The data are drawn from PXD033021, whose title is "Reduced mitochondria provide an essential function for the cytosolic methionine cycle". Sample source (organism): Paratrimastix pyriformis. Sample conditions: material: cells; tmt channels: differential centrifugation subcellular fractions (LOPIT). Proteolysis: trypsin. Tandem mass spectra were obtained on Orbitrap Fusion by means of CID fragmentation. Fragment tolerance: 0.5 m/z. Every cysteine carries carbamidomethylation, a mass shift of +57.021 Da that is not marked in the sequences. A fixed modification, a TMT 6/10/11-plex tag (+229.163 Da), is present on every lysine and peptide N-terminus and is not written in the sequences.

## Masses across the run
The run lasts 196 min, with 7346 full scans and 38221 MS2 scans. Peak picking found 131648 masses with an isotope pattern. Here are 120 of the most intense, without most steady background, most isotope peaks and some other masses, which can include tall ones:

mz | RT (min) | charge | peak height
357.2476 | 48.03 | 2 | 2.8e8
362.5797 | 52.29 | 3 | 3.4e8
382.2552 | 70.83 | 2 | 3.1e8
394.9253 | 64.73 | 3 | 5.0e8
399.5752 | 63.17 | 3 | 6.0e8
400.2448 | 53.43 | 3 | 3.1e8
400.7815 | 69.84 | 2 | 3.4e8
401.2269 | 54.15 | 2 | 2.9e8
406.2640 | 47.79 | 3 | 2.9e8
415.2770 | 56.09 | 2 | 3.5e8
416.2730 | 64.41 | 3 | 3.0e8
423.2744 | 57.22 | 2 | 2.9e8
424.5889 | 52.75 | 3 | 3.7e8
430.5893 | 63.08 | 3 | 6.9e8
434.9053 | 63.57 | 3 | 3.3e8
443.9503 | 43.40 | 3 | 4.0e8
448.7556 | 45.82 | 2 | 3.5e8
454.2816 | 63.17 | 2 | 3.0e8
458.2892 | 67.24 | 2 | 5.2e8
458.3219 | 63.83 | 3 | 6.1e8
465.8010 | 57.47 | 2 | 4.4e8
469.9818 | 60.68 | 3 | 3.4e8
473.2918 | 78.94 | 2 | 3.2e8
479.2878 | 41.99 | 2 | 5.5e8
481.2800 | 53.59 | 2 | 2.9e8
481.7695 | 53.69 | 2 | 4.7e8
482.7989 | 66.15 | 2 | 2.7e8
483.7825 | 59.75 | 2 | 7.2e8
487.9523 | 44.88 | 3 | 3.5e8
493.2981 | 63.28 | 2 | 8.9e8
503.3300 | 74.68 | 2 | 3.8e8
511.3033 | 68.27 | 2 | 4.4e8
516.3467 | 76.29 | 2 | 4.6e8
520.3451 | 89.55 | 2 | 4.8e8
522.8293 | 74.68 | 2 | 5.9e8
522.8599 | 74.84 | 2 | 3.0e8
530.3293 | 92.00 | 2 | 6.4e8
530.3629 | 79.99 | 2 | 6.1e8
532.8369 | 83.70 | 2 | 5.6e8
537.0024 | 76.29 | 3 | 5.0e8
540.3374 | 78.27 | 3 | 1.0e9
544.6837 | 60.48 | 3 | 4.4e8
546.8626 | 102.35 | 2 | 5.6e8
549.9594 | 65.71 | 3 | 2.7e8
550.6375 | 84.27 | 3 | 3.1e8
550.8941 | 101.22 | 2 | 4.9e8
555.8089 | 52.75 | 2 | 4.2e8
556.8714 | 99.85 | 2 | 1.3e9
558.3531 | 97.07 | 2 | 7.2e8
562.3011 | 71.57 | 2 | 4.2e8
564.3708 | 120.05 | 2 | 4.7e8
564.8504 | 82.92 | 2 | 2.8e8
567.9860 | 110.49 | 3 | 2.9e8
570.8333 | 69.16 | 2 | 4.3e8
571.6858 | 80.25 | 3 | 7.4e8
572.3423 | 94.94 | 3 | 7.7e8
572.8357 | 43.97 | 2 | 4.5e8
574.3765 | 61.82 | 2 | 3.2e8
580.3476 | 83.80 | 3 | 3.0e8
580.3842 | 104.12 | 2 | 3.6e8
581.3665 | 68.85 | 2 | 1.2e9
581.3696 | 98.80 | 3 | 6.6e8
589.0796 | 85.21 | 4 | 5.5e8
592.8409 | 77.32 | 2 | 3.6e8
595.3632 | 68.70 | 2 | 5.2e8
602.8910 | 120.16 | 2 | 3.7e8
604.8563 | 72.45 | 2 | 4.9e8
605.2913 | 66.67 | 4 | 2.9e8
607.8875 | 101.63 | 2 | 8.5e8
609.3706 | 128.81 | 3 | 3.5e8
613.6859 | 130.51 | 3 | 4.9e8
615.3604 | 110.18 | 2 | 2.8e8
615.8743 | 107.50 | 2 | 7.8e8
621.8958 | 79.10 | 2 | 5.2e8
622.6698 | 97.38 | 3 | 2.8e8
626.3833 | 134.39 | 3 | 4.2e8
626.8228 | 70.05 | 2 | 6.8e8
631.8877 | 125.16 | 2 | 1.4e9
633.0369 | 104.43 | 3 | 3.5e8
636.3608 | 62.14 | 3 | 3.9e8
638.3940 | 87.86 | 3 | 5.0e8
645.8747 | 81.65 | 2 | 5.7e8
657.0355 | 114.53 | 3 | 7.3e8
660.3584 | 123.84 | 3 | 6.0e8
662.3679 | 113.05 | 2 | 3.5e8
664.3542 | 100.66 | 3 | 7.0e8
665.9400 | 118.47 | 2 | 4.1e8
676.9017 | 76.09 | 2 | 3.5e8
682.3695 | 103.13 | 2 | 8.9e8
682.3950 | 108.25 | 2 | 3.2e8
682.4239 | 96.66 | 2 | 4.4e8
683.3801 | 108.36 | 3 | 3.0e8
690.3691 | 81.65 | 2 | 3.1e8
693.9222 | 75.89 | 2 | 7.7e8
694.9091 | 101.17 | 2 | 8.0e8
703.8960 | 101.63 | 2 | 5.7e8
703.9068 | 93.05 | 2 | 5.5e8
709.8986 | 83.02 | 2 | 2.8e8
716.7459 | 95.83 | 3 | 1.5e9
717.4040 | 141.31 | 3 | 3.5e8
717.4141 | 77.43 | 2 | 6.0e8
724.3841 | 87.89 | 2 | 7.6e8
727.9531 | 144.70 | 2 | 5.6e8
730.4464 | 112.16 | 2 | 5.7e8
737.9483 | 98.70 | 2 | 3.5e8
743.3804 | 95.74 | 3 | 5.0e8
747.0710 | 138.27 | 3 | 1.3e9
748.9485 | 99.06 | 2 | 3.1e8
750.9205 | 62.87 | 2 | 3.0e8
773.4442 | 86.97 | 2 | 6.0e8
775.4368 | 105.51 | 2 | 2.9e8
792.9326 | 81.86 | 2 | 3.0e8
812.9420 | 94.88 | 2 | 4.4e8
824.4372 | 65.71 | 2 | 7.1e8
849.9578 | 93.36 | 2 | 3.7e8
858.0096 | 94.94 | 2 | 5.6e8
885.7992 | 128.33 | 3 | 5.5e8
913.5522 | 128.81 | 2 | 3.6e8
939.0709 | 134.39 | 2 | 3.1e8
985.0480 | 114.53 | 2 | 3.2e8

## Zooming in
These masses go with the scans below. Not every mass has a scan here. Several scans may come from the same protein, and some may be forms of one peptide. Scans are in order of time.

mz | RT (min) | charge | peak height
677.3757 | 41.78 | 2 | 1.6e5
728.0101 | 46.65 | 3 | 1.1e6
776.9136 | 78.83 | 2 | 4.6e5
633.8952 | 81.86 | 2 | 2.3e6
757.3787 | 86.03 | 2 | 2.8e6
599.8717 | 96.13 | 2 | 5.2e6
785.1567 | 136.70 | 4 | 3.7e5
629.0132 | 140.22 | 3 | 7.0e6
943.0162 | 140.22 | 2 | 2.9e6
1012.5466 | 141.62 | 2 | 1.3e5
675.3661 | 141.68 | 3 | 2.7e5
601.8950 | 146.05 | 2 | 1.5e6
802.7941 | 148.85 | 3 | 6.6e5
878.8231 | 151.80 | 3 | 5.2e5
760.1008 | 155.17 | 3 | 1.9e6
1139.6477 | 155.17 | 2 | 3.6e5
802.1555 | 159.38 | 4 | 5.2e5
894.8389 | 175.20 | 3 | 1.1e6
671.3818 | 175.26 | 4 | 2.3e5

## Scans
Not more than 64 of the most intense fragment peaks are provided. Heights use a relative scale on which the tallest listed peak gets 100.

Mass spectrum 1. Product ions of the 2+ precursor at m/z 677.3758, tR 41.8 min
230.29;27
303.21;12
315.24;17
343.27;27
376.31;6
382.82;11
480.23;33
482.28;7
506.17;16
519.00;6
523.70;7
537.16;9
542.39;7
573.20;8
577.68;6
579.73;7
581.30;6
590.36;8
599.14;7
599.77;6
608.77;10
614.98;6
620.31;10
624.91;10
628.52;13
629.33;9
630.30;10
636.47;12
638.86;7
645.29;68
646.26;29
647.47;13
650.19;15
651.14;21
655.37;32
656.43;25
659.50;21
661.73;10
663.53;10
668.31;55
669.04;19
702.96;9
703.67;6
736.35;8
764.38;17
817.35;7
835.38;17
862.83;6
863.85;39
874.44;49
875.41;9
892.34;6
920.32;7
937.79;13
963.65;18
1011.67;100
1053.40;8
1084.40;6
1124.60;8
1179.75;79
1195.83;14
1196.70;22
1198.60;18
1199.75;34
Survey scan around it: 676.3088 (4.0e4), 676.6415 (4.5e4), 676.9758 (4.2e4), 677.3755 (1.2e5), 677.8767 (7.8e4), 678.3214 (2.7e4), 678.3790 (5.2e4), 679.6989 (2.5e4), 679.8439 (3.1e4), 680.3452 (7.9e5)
Peak assignments: y5 (590.36); y8 +GNL (874.44); y9 +H (1011.67); y9^2+ (506.17); b1 +L (343.27); b2 +H (480.23); b3 +G (537.16); b4 +N (651.14); b5 +L (764.38); b5^2+ (382.82); b6 +A (835.38); b7 +Q (963.65); b7^2+ (482.28); b9 +TD (1179.75); y5-NH3 (573.20); a1 (315.24); precursor-H2O^2+ (668.31); y8 13C (875.41)
Peptide: LHGNLAQTDR
P(correct): 99%
Runners-up: none found
Source protein: ATP-dependent RNA helicase (PAPYR_5797, A0ABQ8UGN2)

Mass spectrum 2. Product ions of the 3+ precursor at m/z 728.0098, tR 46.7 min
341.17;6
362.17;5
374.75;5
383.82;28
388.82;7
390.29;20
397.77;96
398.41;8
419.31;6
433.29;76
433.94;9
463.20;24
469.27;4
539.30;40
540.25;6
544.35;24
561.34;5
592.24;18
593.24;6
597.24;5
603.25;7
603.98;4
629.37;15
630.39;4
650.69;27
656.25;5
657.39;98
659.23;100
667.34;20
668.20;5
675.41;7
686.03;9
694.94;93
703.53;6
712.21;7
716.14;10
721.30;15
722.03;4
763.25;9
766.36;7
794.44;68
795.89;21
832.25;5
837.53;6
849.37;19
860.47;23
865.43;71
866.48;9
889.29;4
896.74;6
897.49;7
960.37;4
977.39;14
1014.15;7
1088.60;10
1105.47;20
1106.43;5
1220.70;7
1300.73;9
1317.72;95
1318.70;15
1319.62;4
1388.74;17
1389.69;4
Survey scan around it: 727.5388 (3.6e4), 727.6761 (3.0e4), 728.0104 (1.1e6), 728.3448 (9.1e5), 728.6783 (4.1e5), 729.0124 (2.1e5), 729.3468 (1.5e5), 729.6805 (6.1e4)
Peak assignments: y5 (463.20); y6 +E (592.24); y7 +E (721.30); y8 +Q (849.37); y9 +Q (977.39); y10 +Q (1105.47); y12 +PD (1317.72); y12^2+ (659.23); y13 +A (1388.74); y13^2+ (694.94); y14^2+ +H (763.25); b1 +C (390.29); b4 +PGL (657.39); b5 +H (794.44); b5^2+ (397.77); b6 +A (865.43); b6^2+ (433.29); b8^2+ +PD (539.30); b9^2+ +Q (603.25); b10^2+ +Q (667.34); b12^2+ +QE (795.89); b13^2+ +E (860.47); y8-NH3 (832.25); y9-NH3 (960.37); y13-H2O^2+ (686.03); b2-H2O (469.27); a1 (362.17); a4 (629.37); b3 or y10-H2O^2+ (544.35); y6 13C (593.24); b6 13C (866.48); y10 13C (1106.43); y12 13C (1318.70); y13 13C (1389.69)
Peptide: CPGLHAPDQQQEEGGSSR
P(correct): 99%
Runners-up: none found
Source protein: ATP-dependent RNA helicase (PAPYR_5797, A0ABQ8UGN2)

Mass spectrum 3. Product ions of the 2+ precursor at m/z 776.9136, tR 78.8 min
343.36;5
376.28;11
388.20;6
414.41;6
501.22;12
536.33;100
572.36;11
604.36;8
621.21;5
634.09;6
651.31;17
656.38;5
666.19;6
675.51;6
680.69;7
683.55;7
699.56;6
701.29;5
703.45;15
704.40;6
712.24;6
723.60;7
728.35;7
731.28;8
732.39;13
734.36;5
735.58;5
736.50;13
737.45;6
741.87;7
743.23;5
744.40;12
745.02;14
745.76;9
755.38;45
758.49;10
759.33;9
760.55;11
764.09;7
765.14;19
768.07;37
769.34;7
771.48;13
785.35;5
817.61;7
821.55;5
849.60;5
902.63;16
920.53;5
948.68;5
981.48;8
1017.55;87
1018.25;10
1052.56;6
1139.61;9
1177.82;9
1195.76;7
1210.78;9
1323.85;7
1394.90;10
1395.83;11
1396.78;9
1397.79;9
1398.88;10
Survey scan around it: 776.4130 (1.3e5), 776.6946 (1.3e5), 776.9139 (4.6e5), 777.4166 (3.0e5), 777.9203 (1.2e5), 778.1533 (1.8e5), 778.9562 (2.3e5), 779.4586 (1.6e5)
Peak assignments: y9 (1139.61); y10 +A (1210.78); b1 +L (343.36); b2 +A (414.41); b4 +IE (656.38); b5 +D (771.48); precursor-H2O^2+ (768.07)
Peptide: LAIEDQYQSTR
P(correct): 25%
Runners-up: DARCGLPLHER 5%; another sequence or form 70%
Source protein: Kinesin family member 3A (PAPYR_2195, A0ABQ8UR05), if the peptide is right

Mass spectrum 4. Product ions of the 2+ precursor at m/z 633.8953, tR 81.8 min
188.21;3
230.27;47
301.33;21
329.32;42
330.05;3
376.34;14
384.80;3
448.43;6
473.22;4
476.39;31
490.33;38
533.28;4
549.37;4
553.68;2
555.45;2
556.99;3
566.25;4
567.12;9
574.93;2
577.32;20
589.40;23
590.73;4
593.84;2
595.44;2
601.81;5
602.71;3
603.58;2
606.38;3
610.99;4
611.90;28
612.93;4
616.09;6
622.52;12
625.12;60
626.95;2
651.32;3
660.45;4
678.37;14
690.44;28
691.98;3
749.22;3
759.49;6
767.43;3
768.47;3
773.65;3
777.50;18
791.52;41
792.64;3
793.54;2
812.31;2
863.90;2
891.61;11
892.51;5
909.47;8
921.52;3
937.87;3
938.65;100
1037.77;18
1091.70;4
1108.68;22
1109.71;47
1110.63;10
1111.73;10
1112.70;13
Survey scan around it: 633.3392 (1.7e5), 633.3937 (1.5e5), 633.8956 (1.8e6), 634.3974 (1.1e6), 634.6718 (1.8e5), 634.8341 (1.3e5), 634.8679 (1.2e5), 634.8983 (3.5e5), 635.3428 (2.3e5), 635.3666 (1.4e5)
Peak assignments: y1 +K (376.34); y2 +N (490.33); y3 +V (589.40); y4 +T (690.44); y5 +T (791.52); y6 +F (938.65); b1 +V (329.32); b2 +F (476.39); b3 +T (577.32); b4 +T (678.37); b5 +V (777.50); b6 +N (891.61); y2-NH3 (473.22); y6-NH3 (921.52); b4-H2O (660.45); b5-H2O (759.49); a1 (301.33); a2 (448.43); a3 (549.37); precursor-H2O^2+ (625.12); y5 13C (792.64); b6 13C (892.51)
Peptide: VFTTVNK
P(correct): 99%
Runners-up: none found
Source protein: BAR domain-containing protein (PAPYR_800, A0ABQ8UUI1)

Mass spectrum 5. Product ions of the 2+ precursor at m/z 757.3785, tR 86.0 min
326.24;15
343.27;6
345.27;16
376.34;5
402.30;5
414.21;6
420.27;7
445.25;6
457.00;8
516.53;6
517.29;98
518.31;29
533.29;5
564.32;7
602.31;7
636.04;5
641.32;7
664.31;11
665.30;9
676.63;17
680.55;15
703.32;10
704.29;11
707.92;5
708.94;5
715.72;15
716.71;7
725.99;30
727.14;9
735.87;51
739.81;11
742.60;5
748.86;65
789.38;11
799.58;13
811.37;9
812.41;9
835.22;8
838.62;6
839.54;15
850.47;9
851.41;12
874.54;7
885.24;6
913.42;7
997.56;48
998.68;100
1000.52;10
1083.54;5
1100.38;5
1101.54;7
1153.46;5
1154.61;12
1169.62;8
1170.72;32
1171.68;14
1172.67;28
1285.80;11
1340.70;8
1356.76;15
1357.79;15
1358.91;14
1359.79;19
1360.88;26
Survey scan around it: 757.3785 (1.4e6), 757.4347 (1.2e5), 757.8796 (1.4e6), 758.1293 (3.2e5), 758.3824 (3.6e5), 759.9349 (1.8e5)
Peak assignments: y3 +PAR (343.27); y4 +A (414.21); y6 +ST (602.31); y7 +T (703.32); y8 +F (850.47); y9 +F (997.56); y11 +GD (1169.62); b1 +D (345.27); b2 +G (402.30); b3 +D (517.29); b4 +F (664.31); b5 +F (811.37); b8 +TST (1100.38); y3-NH3 (326.24); b9-H2O (1153.46); precursor-H2O^2+ (748.86); b3 13C (518.31)
Peptide: DGDFFTSTAPAR
P(correct): 99%
Runners-up: none found
Source protein: ATP-dependent RNA helicase (PAPYR_5797, A0ABQ8UGN2)

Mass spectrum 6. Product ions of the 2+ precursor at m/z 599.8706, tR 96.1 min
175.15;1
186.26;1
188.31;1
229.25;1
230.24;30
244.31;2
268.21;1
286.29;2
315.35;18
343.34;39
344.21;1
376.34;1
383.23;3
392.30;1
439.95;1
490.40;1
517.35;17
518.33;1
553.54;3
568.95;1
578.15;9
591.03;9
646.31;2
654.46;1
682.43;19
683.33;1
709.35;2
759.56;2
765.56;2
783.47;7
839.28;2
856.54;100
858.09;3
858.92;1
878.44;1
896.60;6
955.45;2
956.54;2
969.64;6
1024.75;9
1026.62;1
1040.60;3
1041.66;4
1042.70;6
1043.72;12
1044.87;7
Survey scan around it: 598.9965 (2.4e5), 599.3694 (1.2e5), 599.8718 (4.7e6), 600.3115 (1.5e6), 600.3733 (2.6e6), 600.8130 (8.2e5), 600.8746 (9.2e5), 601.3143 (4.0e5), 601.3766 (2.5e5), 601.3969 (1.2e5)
Peak assignments: y4 (517.35); y7 +PLE (856.54); b1 +L (343.34); b3 +PL (553.54); b4 +E (682.43); b5 +T (783.47); b6 +L (896.60); b7 +Q (1024.75); y2-NH3 (286.29); b5-H2O (765.56); a1 (315.35); precursor-H2O^2+ (591.03); y4 13C (518.33); b4 13C (683.33)
Peptide: LPLETLQR
P(correct): 99%
Runners-up: none found
Source protein: Selenide (PAPYR_6069, A0ABQ8UND8)

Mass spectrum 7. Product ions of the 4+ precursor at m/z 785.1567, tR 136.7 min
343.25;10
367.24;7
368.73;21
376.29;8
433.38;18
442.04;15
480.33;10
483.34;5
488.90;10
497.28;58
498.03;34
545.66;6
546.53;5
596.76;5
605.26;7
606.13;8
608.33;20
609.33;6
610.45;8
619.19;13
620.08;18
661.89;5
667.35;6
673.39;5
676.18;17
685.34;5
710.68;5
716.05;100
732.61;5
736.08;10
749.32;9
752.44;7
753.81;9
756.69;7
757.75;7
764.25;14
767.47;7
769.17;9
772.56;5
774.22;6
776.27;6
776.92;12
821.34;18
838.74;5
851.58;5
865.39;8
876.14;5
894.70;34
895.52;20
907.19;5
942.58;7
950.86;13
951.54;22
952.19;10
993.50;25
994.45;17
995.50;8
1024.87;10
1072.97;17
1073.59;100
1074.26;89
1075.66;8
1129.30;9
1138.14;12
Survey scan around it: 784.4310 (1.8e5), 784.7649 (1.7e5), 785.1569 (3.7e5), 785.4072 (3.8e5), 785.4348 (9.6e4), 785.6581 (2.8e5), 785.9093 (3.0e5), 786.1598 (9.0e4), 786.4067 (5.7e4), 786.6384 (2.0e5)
Peak assignments: y3 +PAR (343.25); y4 +V (442.04); y14^2+ (756.69); y15^2+ +E (821.34); y16^2+ +F (894.70); y17^2+ +L (950.86); y18^2+ +F (1024.87); y19^2+ +P (1072.97); y19^3+ (716.05); b1 +H (367.24); b2 +L (480.33); b3 +Q (608.33); b4^2+ +Q (368.73); b5 +E (865.39); b5^2+ (433.38); b6 +Q (993.50); b6^2+ (497.28); b9^2+ +PFL (676.18); b10^2+ +F (749.32); b3 13C (609.33); b6 13C (994.45)
Peptide: HLQQEQPFLFENALEAAFESHVPAR
P(correct): 99%
Runners-up: none found
Source protein: TBC1 domain family member 24 (PAPYR_4055, A0ABQ8UQJ2)

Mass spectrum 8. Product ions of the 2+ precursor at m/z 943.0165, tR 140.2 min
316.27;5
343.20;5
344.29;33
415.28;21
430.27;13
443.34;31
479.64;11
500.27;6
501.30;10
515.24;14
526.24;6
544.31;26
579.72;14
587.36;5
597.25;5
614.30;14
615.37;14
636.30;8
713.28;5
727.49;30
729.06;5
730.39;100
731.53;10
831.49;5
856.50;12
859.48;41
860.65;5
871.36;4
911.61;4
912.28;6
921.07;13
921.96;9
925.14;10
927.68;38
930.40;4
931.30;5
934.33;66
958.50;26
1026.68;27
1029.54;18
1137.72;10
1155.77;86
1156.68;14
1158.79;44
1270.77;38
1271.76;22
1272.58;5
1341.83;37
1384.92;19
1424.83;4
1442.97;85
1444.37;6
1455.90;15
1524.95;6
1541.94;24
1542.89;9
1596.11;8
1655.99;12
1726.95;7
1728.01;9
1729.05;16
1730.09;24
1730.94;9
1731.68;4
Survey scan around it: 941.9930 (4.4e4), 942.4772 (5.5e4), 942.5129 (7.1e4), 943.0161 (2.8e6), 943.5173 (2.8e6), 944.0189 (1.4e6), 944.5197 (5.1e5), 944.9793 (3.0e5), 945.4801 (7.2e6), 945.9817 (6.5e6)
Peak assignments: y3 +APR (343.20); y4 +S (430.27); y5 +A (501.30); y6 +L (614.30); y7 +L (727.49); y8 +E (856.50); y9 +A (927.68); y10 +V (1026.68); y11 +E (1155.77); y12 +D (1270.77); y13 +A (1341.83); y14 +T (1442.97); y15 +V (1541.94); b1 +N (344.29); b2 +V (443.34); b3 +T (544.31); b5 +AD (730.39); b6 +E (859.48); b7 +V (958.50); b8 +A (1029.54); b9 +E (1158.79); b10 +L (1271.76); b11 +L (1384.92); b12 +A (1455.90); y11-H2O (1137.72); y14-H2O (1424.83); a1 (316.27); a2 (415.28); a4 (587.36); a6 (831.49); precursor-H2O^2+ (934.33); b5 13C (731.53); b6 13C (860.65); y11 13C (1156.68); b10 13C (1272.58)
Peptide: NVTADEVAELLASAPR
P(correct): 99%
Runners-up: none found
Source protein: Selenide (PAPYR_6069, A0ABQ8UND8)

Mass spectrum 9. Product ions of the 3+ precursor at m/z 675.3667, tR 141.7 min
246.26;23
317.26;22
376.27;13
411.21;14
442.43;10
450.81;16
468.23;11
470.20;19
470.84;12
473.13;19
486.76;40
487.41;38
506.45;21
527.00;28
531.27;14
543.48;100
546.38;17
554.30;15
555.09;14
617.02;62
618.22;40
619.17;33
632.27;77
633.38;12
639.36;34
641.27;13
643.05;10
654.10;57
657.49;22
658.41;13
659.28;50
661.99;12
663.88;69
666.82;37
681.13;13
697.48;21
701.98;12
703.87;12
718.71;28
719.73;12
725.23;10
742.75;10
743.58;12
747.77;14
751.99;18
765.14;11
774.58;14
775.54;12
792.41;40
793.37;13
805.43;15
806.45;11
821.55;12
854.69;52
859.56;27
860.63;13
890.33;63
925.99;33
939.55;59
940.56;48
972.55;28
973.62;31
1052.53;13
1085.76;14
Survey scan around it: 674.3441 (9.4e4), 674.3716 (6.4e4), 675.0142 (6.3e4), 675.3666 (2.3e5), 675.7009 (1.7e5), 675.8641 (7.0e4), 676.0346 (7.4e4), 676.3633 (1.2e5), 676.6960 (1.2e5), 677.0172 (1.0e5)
Peak assignments: y2 +AR (246.26); y3 +A (317.26); y5 +DV (531.27); y6 +T (632.27); y7 +C (792.41); y8 +F (939.55); y8^2+ (470.20); y9 +L (1052.53); y9^2+ (527.00); y13^2+ (703.87); b7 (859.56); b8 +I (972.55); b8^2+ (486.76); b9 +L (1085.76); b9^2+ (543.48); b10^2+ +F (617.02); b12^2+ +CT (747.77); b14^2+ +DV (854.69); b15^2+ +A (890.33); y6 13C (633.38); y7 13C (793.37); b7 13C (860.63)
Peptide: FIGAPSGILFCTDVAAR
P(correct): 99%
Runners-up: none found
Source protein: ATP-dependent RNA helicase (PAPYR_5797, A0ABQ8UGN2)

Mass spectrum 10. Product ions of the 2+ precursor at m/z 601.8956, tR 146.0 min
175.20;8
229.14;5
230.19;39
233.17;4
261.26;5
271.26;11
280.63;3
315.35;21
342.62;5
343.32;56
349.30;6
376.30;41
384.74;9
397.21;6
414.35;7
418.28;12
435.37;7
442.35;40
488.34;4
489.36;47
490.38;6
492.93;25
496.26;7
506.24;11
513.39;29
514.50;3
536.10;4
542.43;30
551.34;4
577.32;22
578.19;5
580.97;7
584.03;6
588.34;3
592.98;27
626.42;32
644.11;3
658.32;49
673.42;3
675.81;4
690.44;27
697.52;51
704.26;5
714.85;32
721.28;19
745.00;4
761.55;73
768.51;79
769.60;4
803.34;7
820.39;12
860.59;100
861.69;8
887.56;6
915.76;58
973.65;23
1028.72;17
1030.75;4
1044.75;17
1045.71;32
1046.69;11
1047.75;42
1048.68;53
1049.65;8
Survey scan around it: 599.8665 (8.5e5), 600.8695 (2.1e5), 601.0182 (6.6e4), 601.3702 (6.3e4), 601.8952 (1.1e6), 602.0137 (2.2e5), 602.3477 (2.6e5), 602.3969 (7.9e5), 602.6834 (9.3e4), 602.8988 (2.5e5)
Peak assignments: y1 +R (175.20); y3 +FL (435.37); y4 +A (506.24); y5 +A (577.32); y6 +L (690.44); y7 +A (761.55); y8 +V (860.59); b1 +L (343.32); b2 +V (442.35); b3 +A (513.39); b4 +L (626.42); b5 +A (697.52); b6 +A (768.51); b8 +FL (1028.72); y2-NH3 (271.26); y3-NH3 (418.28); y4-H2O (488.34); y6-NH3 (673.42); a1 (315.35); a2 (414.35); precursor-H2O^2+ (592.98); b3 13C (514.50); y5 13C (578.19); b6 13C (769.60); y8 13C (861.69)
Peptide: LVALAAFLR
P(correct): 99%
Runners-up: none found
Source protein: ATP-dependent RNA helicase (PAPYR_5797, A0ABQ8UGN2)

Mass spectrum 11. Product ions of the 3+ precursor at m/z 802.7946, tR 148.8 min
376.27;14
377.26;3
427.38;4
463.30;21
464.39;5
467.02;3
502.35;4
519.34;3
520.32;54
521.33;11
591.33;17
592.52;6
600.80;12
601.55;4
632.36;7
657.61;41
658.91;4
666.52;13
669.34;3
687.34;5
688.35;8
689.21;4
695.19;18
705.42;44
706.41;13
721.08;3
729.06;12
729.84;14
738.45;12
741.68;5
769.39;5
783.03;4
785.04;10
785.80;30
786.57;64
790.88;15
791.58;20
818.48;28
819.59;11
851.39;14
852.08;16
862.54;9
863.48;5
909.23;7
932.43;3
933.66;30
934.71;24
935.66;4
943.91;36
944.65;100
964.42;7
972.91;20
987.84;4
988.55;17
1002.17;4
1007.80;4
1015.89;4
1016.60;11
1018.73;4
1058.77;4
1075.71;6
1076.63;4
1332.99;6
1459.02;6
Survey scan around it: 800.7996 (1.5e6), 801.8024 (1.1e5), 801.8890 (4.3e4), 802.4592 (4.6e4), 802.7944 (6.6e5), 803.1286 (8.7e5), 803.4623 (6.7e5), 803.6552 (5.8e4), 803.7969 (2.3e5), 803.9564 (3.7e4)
Peak assignments: y1 +K (376.27); y2 +S (463.30); y3 +G (520.32); y4 +A (591.33); y5 +N (705.42); y6 +L (818.48); y8 +SI (1018.73); y9 +G (1075.71); y17^2+ (944.65); b3 +AFA (519.34); b4 +L (632.36); b6 +TE (862.54); b7 +A (933.66); b11^2+ (666.52); b12^2+ +G (695.19); b13^2+ +S (738.45); b15^2+ +IL (851.39); b17^2+ +NA (943.91); b18^2+ +G (972.91); y3-H2O (502.35); y5-H2O (687.34); y5-NH3 (688.35); b10-H2O^2+ (600.80); b11-H2O^2+ (657.61); y1 13C (377.26); y2 13C (464.39); y3 13C (521.33); y4 13C (592.52); y5-NH3 13C (689.21); y5 13C (706.41); y6 13C (819.59); b6 13C (863.48); y9 13C (1076.63)
Peptide: AFALTEAPSTLGSILNAGSK
P(correct): 99%
Runners-up: none found
Source protein: ATP-dependent RNA helicase (PAPYR_5797, A0ABQ8UGN2)

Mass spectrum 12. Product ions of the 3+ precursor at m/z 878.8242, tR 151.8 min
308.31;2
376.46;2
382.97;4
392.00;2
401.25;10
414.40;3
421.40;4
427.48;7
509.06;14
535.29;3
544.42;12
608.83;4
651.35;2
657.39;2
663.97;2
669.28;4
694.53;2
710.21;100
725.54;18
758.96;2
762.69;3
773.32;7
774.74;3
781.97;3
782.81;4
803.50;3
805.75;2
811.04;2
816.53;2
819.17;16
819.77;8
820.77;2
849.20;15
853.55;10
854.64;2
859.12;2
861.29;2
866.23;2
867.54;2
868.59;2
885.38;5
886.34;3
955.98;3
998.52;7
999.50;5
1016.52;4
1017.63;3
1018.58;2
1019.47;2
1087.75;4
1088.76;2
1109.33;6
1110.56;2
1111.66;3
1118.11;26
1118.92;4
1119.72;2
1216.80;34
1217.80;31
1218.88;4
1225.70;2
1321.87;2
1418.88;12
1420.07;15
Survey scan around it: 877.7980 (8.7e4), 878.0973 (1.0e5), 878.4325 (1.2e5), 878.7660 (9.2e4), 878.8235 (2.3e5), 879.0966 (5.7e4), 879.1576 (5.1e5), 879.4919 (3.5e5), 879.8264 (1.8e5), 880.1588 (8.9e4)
Peak assignments: y3 +PER (401.25); y6 +PNL (725.54); y7 +C (885.38); y9 +LL (1111.66); y11 +PL (1321.87); y12 +P (1418.88); y12^2+ (710.21); y13^2+ +E (774.74); b2 +LA (414.40); b5 +PGT (669.28); b7 +IA (853.55); b8 +Y (1016.52); b8^2+ (509.06); b9 +A (1087.75); b9^2+ (544.42); b10 +E (1216.80); b11^2+ +P (657.39); b13^2+ +PL (762.69); b14^2+ +L (819.17); b19^2+ (1118.11); y7-H2O (867.54); b7 13C (854.64); y7 13C (886.34); b8 13C (1017.63); b9 13C (1088.76); b10 13C (1217.80)
Peptide: LAPGTIAYAEPPLLLCPNLPER
P(correct): 99%
Runners-up: none found
Source protein: Ecotropic viral integration site 5 protein (PAPYR_11138, A0ABQ8U7C1)

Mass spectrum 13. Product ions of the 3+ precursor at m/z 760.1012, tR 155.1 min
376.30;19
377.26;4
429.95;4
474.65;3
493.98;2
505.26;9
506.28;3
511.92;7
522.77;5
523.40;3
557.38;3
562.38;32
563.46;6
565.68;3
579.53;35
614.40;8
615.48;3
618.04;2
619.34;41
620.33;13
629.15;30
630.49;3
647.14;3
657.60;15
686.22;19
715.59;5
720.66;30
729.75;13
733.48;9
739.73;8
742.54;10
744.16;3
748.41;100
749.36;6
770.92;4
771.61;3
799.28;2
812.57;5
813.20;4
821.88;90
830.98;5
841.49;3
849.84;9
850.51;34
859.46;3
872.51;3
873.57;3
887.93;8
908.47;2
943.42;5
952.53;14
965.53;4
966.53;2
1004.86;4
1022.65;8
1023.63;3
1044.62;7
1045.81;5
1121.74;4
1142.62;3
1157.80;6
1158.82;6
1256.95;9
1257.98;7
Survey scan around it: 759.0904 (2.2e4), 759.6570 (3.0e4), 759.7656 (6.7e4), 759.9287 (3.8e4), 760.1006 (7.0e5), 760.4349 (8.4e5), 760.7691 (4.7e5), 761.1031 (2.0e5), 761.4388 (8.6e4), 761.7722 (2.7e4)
Peak assignments: y1 +K (376.30); y2 +E (505.26); y3 +G (562.38); y4 +G (619.34); y7 +STT (908.47); y8 +G (965.53); y9 +G (1022.65); y9^2+ (511.92); y10 +V (1121.74); y11^2+ +I (618.04); b3 +LTL (557.38); b4 +G (614.40); b7 +FPW (1044.62); b8 +I (1157.80); b8^2+ (579.53); b9 +V (1256.95); b9^2+ (629.15); b10^2+ +G (657.60); b11^2+ +G (686.22); b12^2+ +S (729.75); b16^2+ (887.93); a5 (733.48); b12-H2O^2+ or y5 (720.66); b14-H2O^2+ or y6 (821.88); y1 13C (377.26); y2 13C (506.28); y3 13C (563.46); b4 13C (615.48); y4 13C (620.33); y8 13C (966.53); y9 13C (1023.63); b7 13C (1045.81); b9 13C (1257.98)
Peptide: LTLGFPWIVGGSTTGGEK
P(correct): 99%
Runners-up: none found
Source protein: ATP-dependent RNA helicase (PAPYR_5797, A0ABQ8UGN2)

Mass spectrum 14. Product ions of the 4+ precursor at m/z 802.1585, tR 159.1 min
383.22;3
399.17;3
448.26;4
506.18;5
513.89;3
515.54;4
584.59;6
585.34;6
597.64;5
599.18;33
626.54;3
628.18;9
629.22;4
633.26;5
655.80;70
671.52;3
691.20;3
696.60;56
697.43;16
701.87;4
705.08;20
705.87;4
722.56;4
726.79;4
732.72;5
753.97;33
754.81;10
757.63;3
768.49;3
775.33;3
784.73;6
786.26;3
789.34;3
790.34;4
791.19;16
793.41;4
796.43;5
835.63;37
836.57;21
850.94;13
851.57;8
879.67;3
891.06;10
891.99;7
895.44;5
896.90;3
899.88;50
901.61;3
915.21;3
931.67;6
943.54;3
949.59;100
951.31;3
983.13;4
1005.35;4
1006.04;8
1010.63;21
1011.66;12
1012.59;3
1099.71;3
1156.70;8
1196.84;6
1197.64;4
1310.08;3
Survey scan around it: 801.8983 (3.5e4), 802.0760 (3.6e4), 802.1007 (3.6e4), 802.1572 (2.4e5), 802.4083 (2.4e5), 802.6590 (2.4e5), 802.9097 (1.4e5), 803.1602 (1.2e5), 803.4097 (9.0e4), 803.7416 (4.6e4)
Peak assignments: y11^2+ (696.60); y12^2+ +D (753.97); y13^2+ +Y (835.63); y14^2+ +Q (899.88); b4 (628.18); b6 +PA (796.43); b7 +V (895.44); b8 +D (1010.63); b11^2+ +WIV (705.08); b13^2+ +QY (850.94); y9^2+ or b9^2+ (599.18); b4 13C (629.22); b8 13C (1011.66)
Peptide: GLDLPAVDWIVQYDPPTDETYYIHR
P(correct): 99%
Runners-up: none found
Source protein: ATP-dependent RNA helicase (PAPYR_5797, A0ABQ8UGN2)

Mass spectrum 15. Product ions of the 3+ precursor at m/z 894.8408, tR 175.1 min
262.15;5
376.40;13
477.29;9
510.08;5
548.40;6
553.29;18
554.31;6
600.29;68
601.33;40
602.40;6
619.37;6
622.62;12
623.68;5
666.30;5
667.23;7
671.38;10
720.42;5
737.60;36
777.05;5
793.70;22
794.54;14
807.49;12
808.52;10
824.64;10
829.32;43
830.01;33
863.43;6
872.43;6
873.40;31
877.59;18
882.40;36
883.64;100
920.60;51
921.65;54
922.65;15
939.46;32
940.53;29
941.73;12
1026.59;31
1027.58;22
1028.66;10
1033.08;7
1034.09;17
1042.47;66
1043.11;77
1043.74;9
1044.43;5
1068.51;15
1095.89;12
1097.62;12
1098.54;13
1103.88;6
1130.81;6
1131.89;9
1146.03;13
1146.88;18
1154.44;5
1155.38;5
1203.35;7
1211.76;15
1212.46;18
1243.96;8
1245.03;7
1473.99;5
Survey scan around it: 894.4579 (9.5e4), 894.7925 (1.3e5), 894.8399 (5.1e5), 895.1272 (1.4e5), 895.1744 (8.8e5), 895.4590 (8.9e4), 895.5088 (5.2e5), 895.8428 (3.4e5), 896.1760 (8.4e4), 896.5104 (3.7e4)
Peak assignments: y2 +SR (262.15); y5 +PQI (600.29); y6 +A (671.38); y8 +PN (882.40); y9 +G (939.46); y10 +S (1026.59); y11 +A (1097.62); y14^2+ +NDL (720.42); y15^2+ +I (777.05); b5 (807.49); b6 +L (920.60); b8 +PI (1130.81); b12^2+ (793.70); b13^2+ +A (829.32); b14^2+ +S (872.43); b18^2+ (1042.47); y16-H2O^2+ (824.64); b14-H2O^2+ (863.43); b18-H2O^2+ (1033.08); a4 (666.30); y10 13C (1027.58)
Peptide: TLSYLLPIINDLASGPNAPQISR
P(correct): 99%
Runners-up: none found
Source protein: ATP-dependent RNA helicase (PAPYR_5797, A0ABQ8UGN2)

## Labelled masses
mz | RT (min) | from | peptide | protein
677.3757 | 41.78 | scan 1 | LHGNLAQTDR | ATP-dependent RNA helicase (A0ABQ8UGN2)
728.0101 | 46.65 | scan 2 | CPGLHAPDQQQEEGGSSR | ATP-dependent RNA helicase (A0ABQ8UGN2)
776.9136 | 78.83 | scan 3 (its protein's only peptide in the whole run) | LAIEDQYQSTR (only a guess) | Kinesin family member 3A (A0ABQ8UR05), if the peptide is right (rests on one peptide)
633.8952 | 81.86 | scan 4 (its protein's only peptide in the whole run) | VFTTVNK | BAR domain-containing protein (A0ABQ8UUI1) (rests on one peptide)
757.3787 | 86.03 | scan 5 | DGDFFTSTAPAR | ATP-dependent RNA helicase (A0ABQ8UGN2)
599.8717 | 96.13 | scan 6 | LPLETLQR | Selenide (A0ABQ8UND8)
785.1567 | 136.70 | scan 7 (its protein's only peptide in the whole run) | HLQQEQPFLFENALEAAFESHVPAR | TBC1 domain family member 24 (A0ABQ8UQJ2) (rests on one peptide)
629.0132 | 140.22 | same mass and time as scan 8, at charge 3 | NVTADEVAELLASAPR | Selenide (A0ABQ8UND8)
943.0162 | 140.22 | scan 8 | NVTADEVAELLASAPR | Selenide (A0ABQ8UND8)
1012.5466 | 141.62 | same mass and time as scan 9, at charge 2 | FIGAPSGILFCTDVAAR | ATP-dependent RNA helicase (A0ABQ8UGN2)
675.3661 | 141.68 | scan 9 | FIGAPSGILFCTDVAAR | ATP-dependent RNA helicase (A0ABQ8UGN2)
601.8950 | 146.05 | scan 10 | LVALAAFLR | ATP-dependent RNA helicase (A0ABQ8UGN2)
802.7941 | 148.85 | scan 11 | AFALTEAPSTLGSILNAGSK | ATP-dependent RNA helicase (A0ABQ8UGN2)
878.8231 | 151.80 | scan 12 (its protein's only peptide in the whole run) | LAPGTIAYAEPPLLLCPNLPER | Ecotropic viral integration site 5 protein (A0ABQ8U7C1) (rests on one peptide)
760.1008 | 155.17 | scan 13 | LTLGFPWIVGGSTTGGEK | ATP-dependent RNA helicase (A0ABQ8UGN2)
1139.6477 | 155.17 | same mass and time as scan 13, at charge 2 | LTLGFPWIVGGSTTGGEK | ATP-dependent RNA helicase (A0ABQ8UGN2)
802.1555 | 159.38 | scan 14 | GLDLPAVDWIVQYDPPTDETYYIHR | ATP-dependent RNA helicase (A0ABQ8UGN2)
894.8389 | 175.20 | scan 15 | TLSYLLPIINDLASGPNAPQISR | ATP-dependent RNA helicase (A0ABQ8UGN2)
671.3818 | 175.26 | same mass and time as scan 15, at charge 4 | TLSYLLPIINDLASGPNAPQISR | ATP-dependent RNA helicase (A0ABQ8UGN2)

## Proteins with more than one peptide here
- Scans 1, 2, 5, 9, 10, 11, 13, 14 and 15: 9 peptides of ATP-dependent RNA helicase (PAPYR_5797, A0ABQ8UGN2). These scans cover residues 149-160, 323-345, 371-388, 456-473, 564-572, 659-668, 675-716 and 832-851 of its 928 residues.
- Scans 6 and 8: 2 peptides of Selenide (PAPYR_6069, A0ABQ8UND8). These scans cover residues 149-156 and 560-575 of its 580 residues.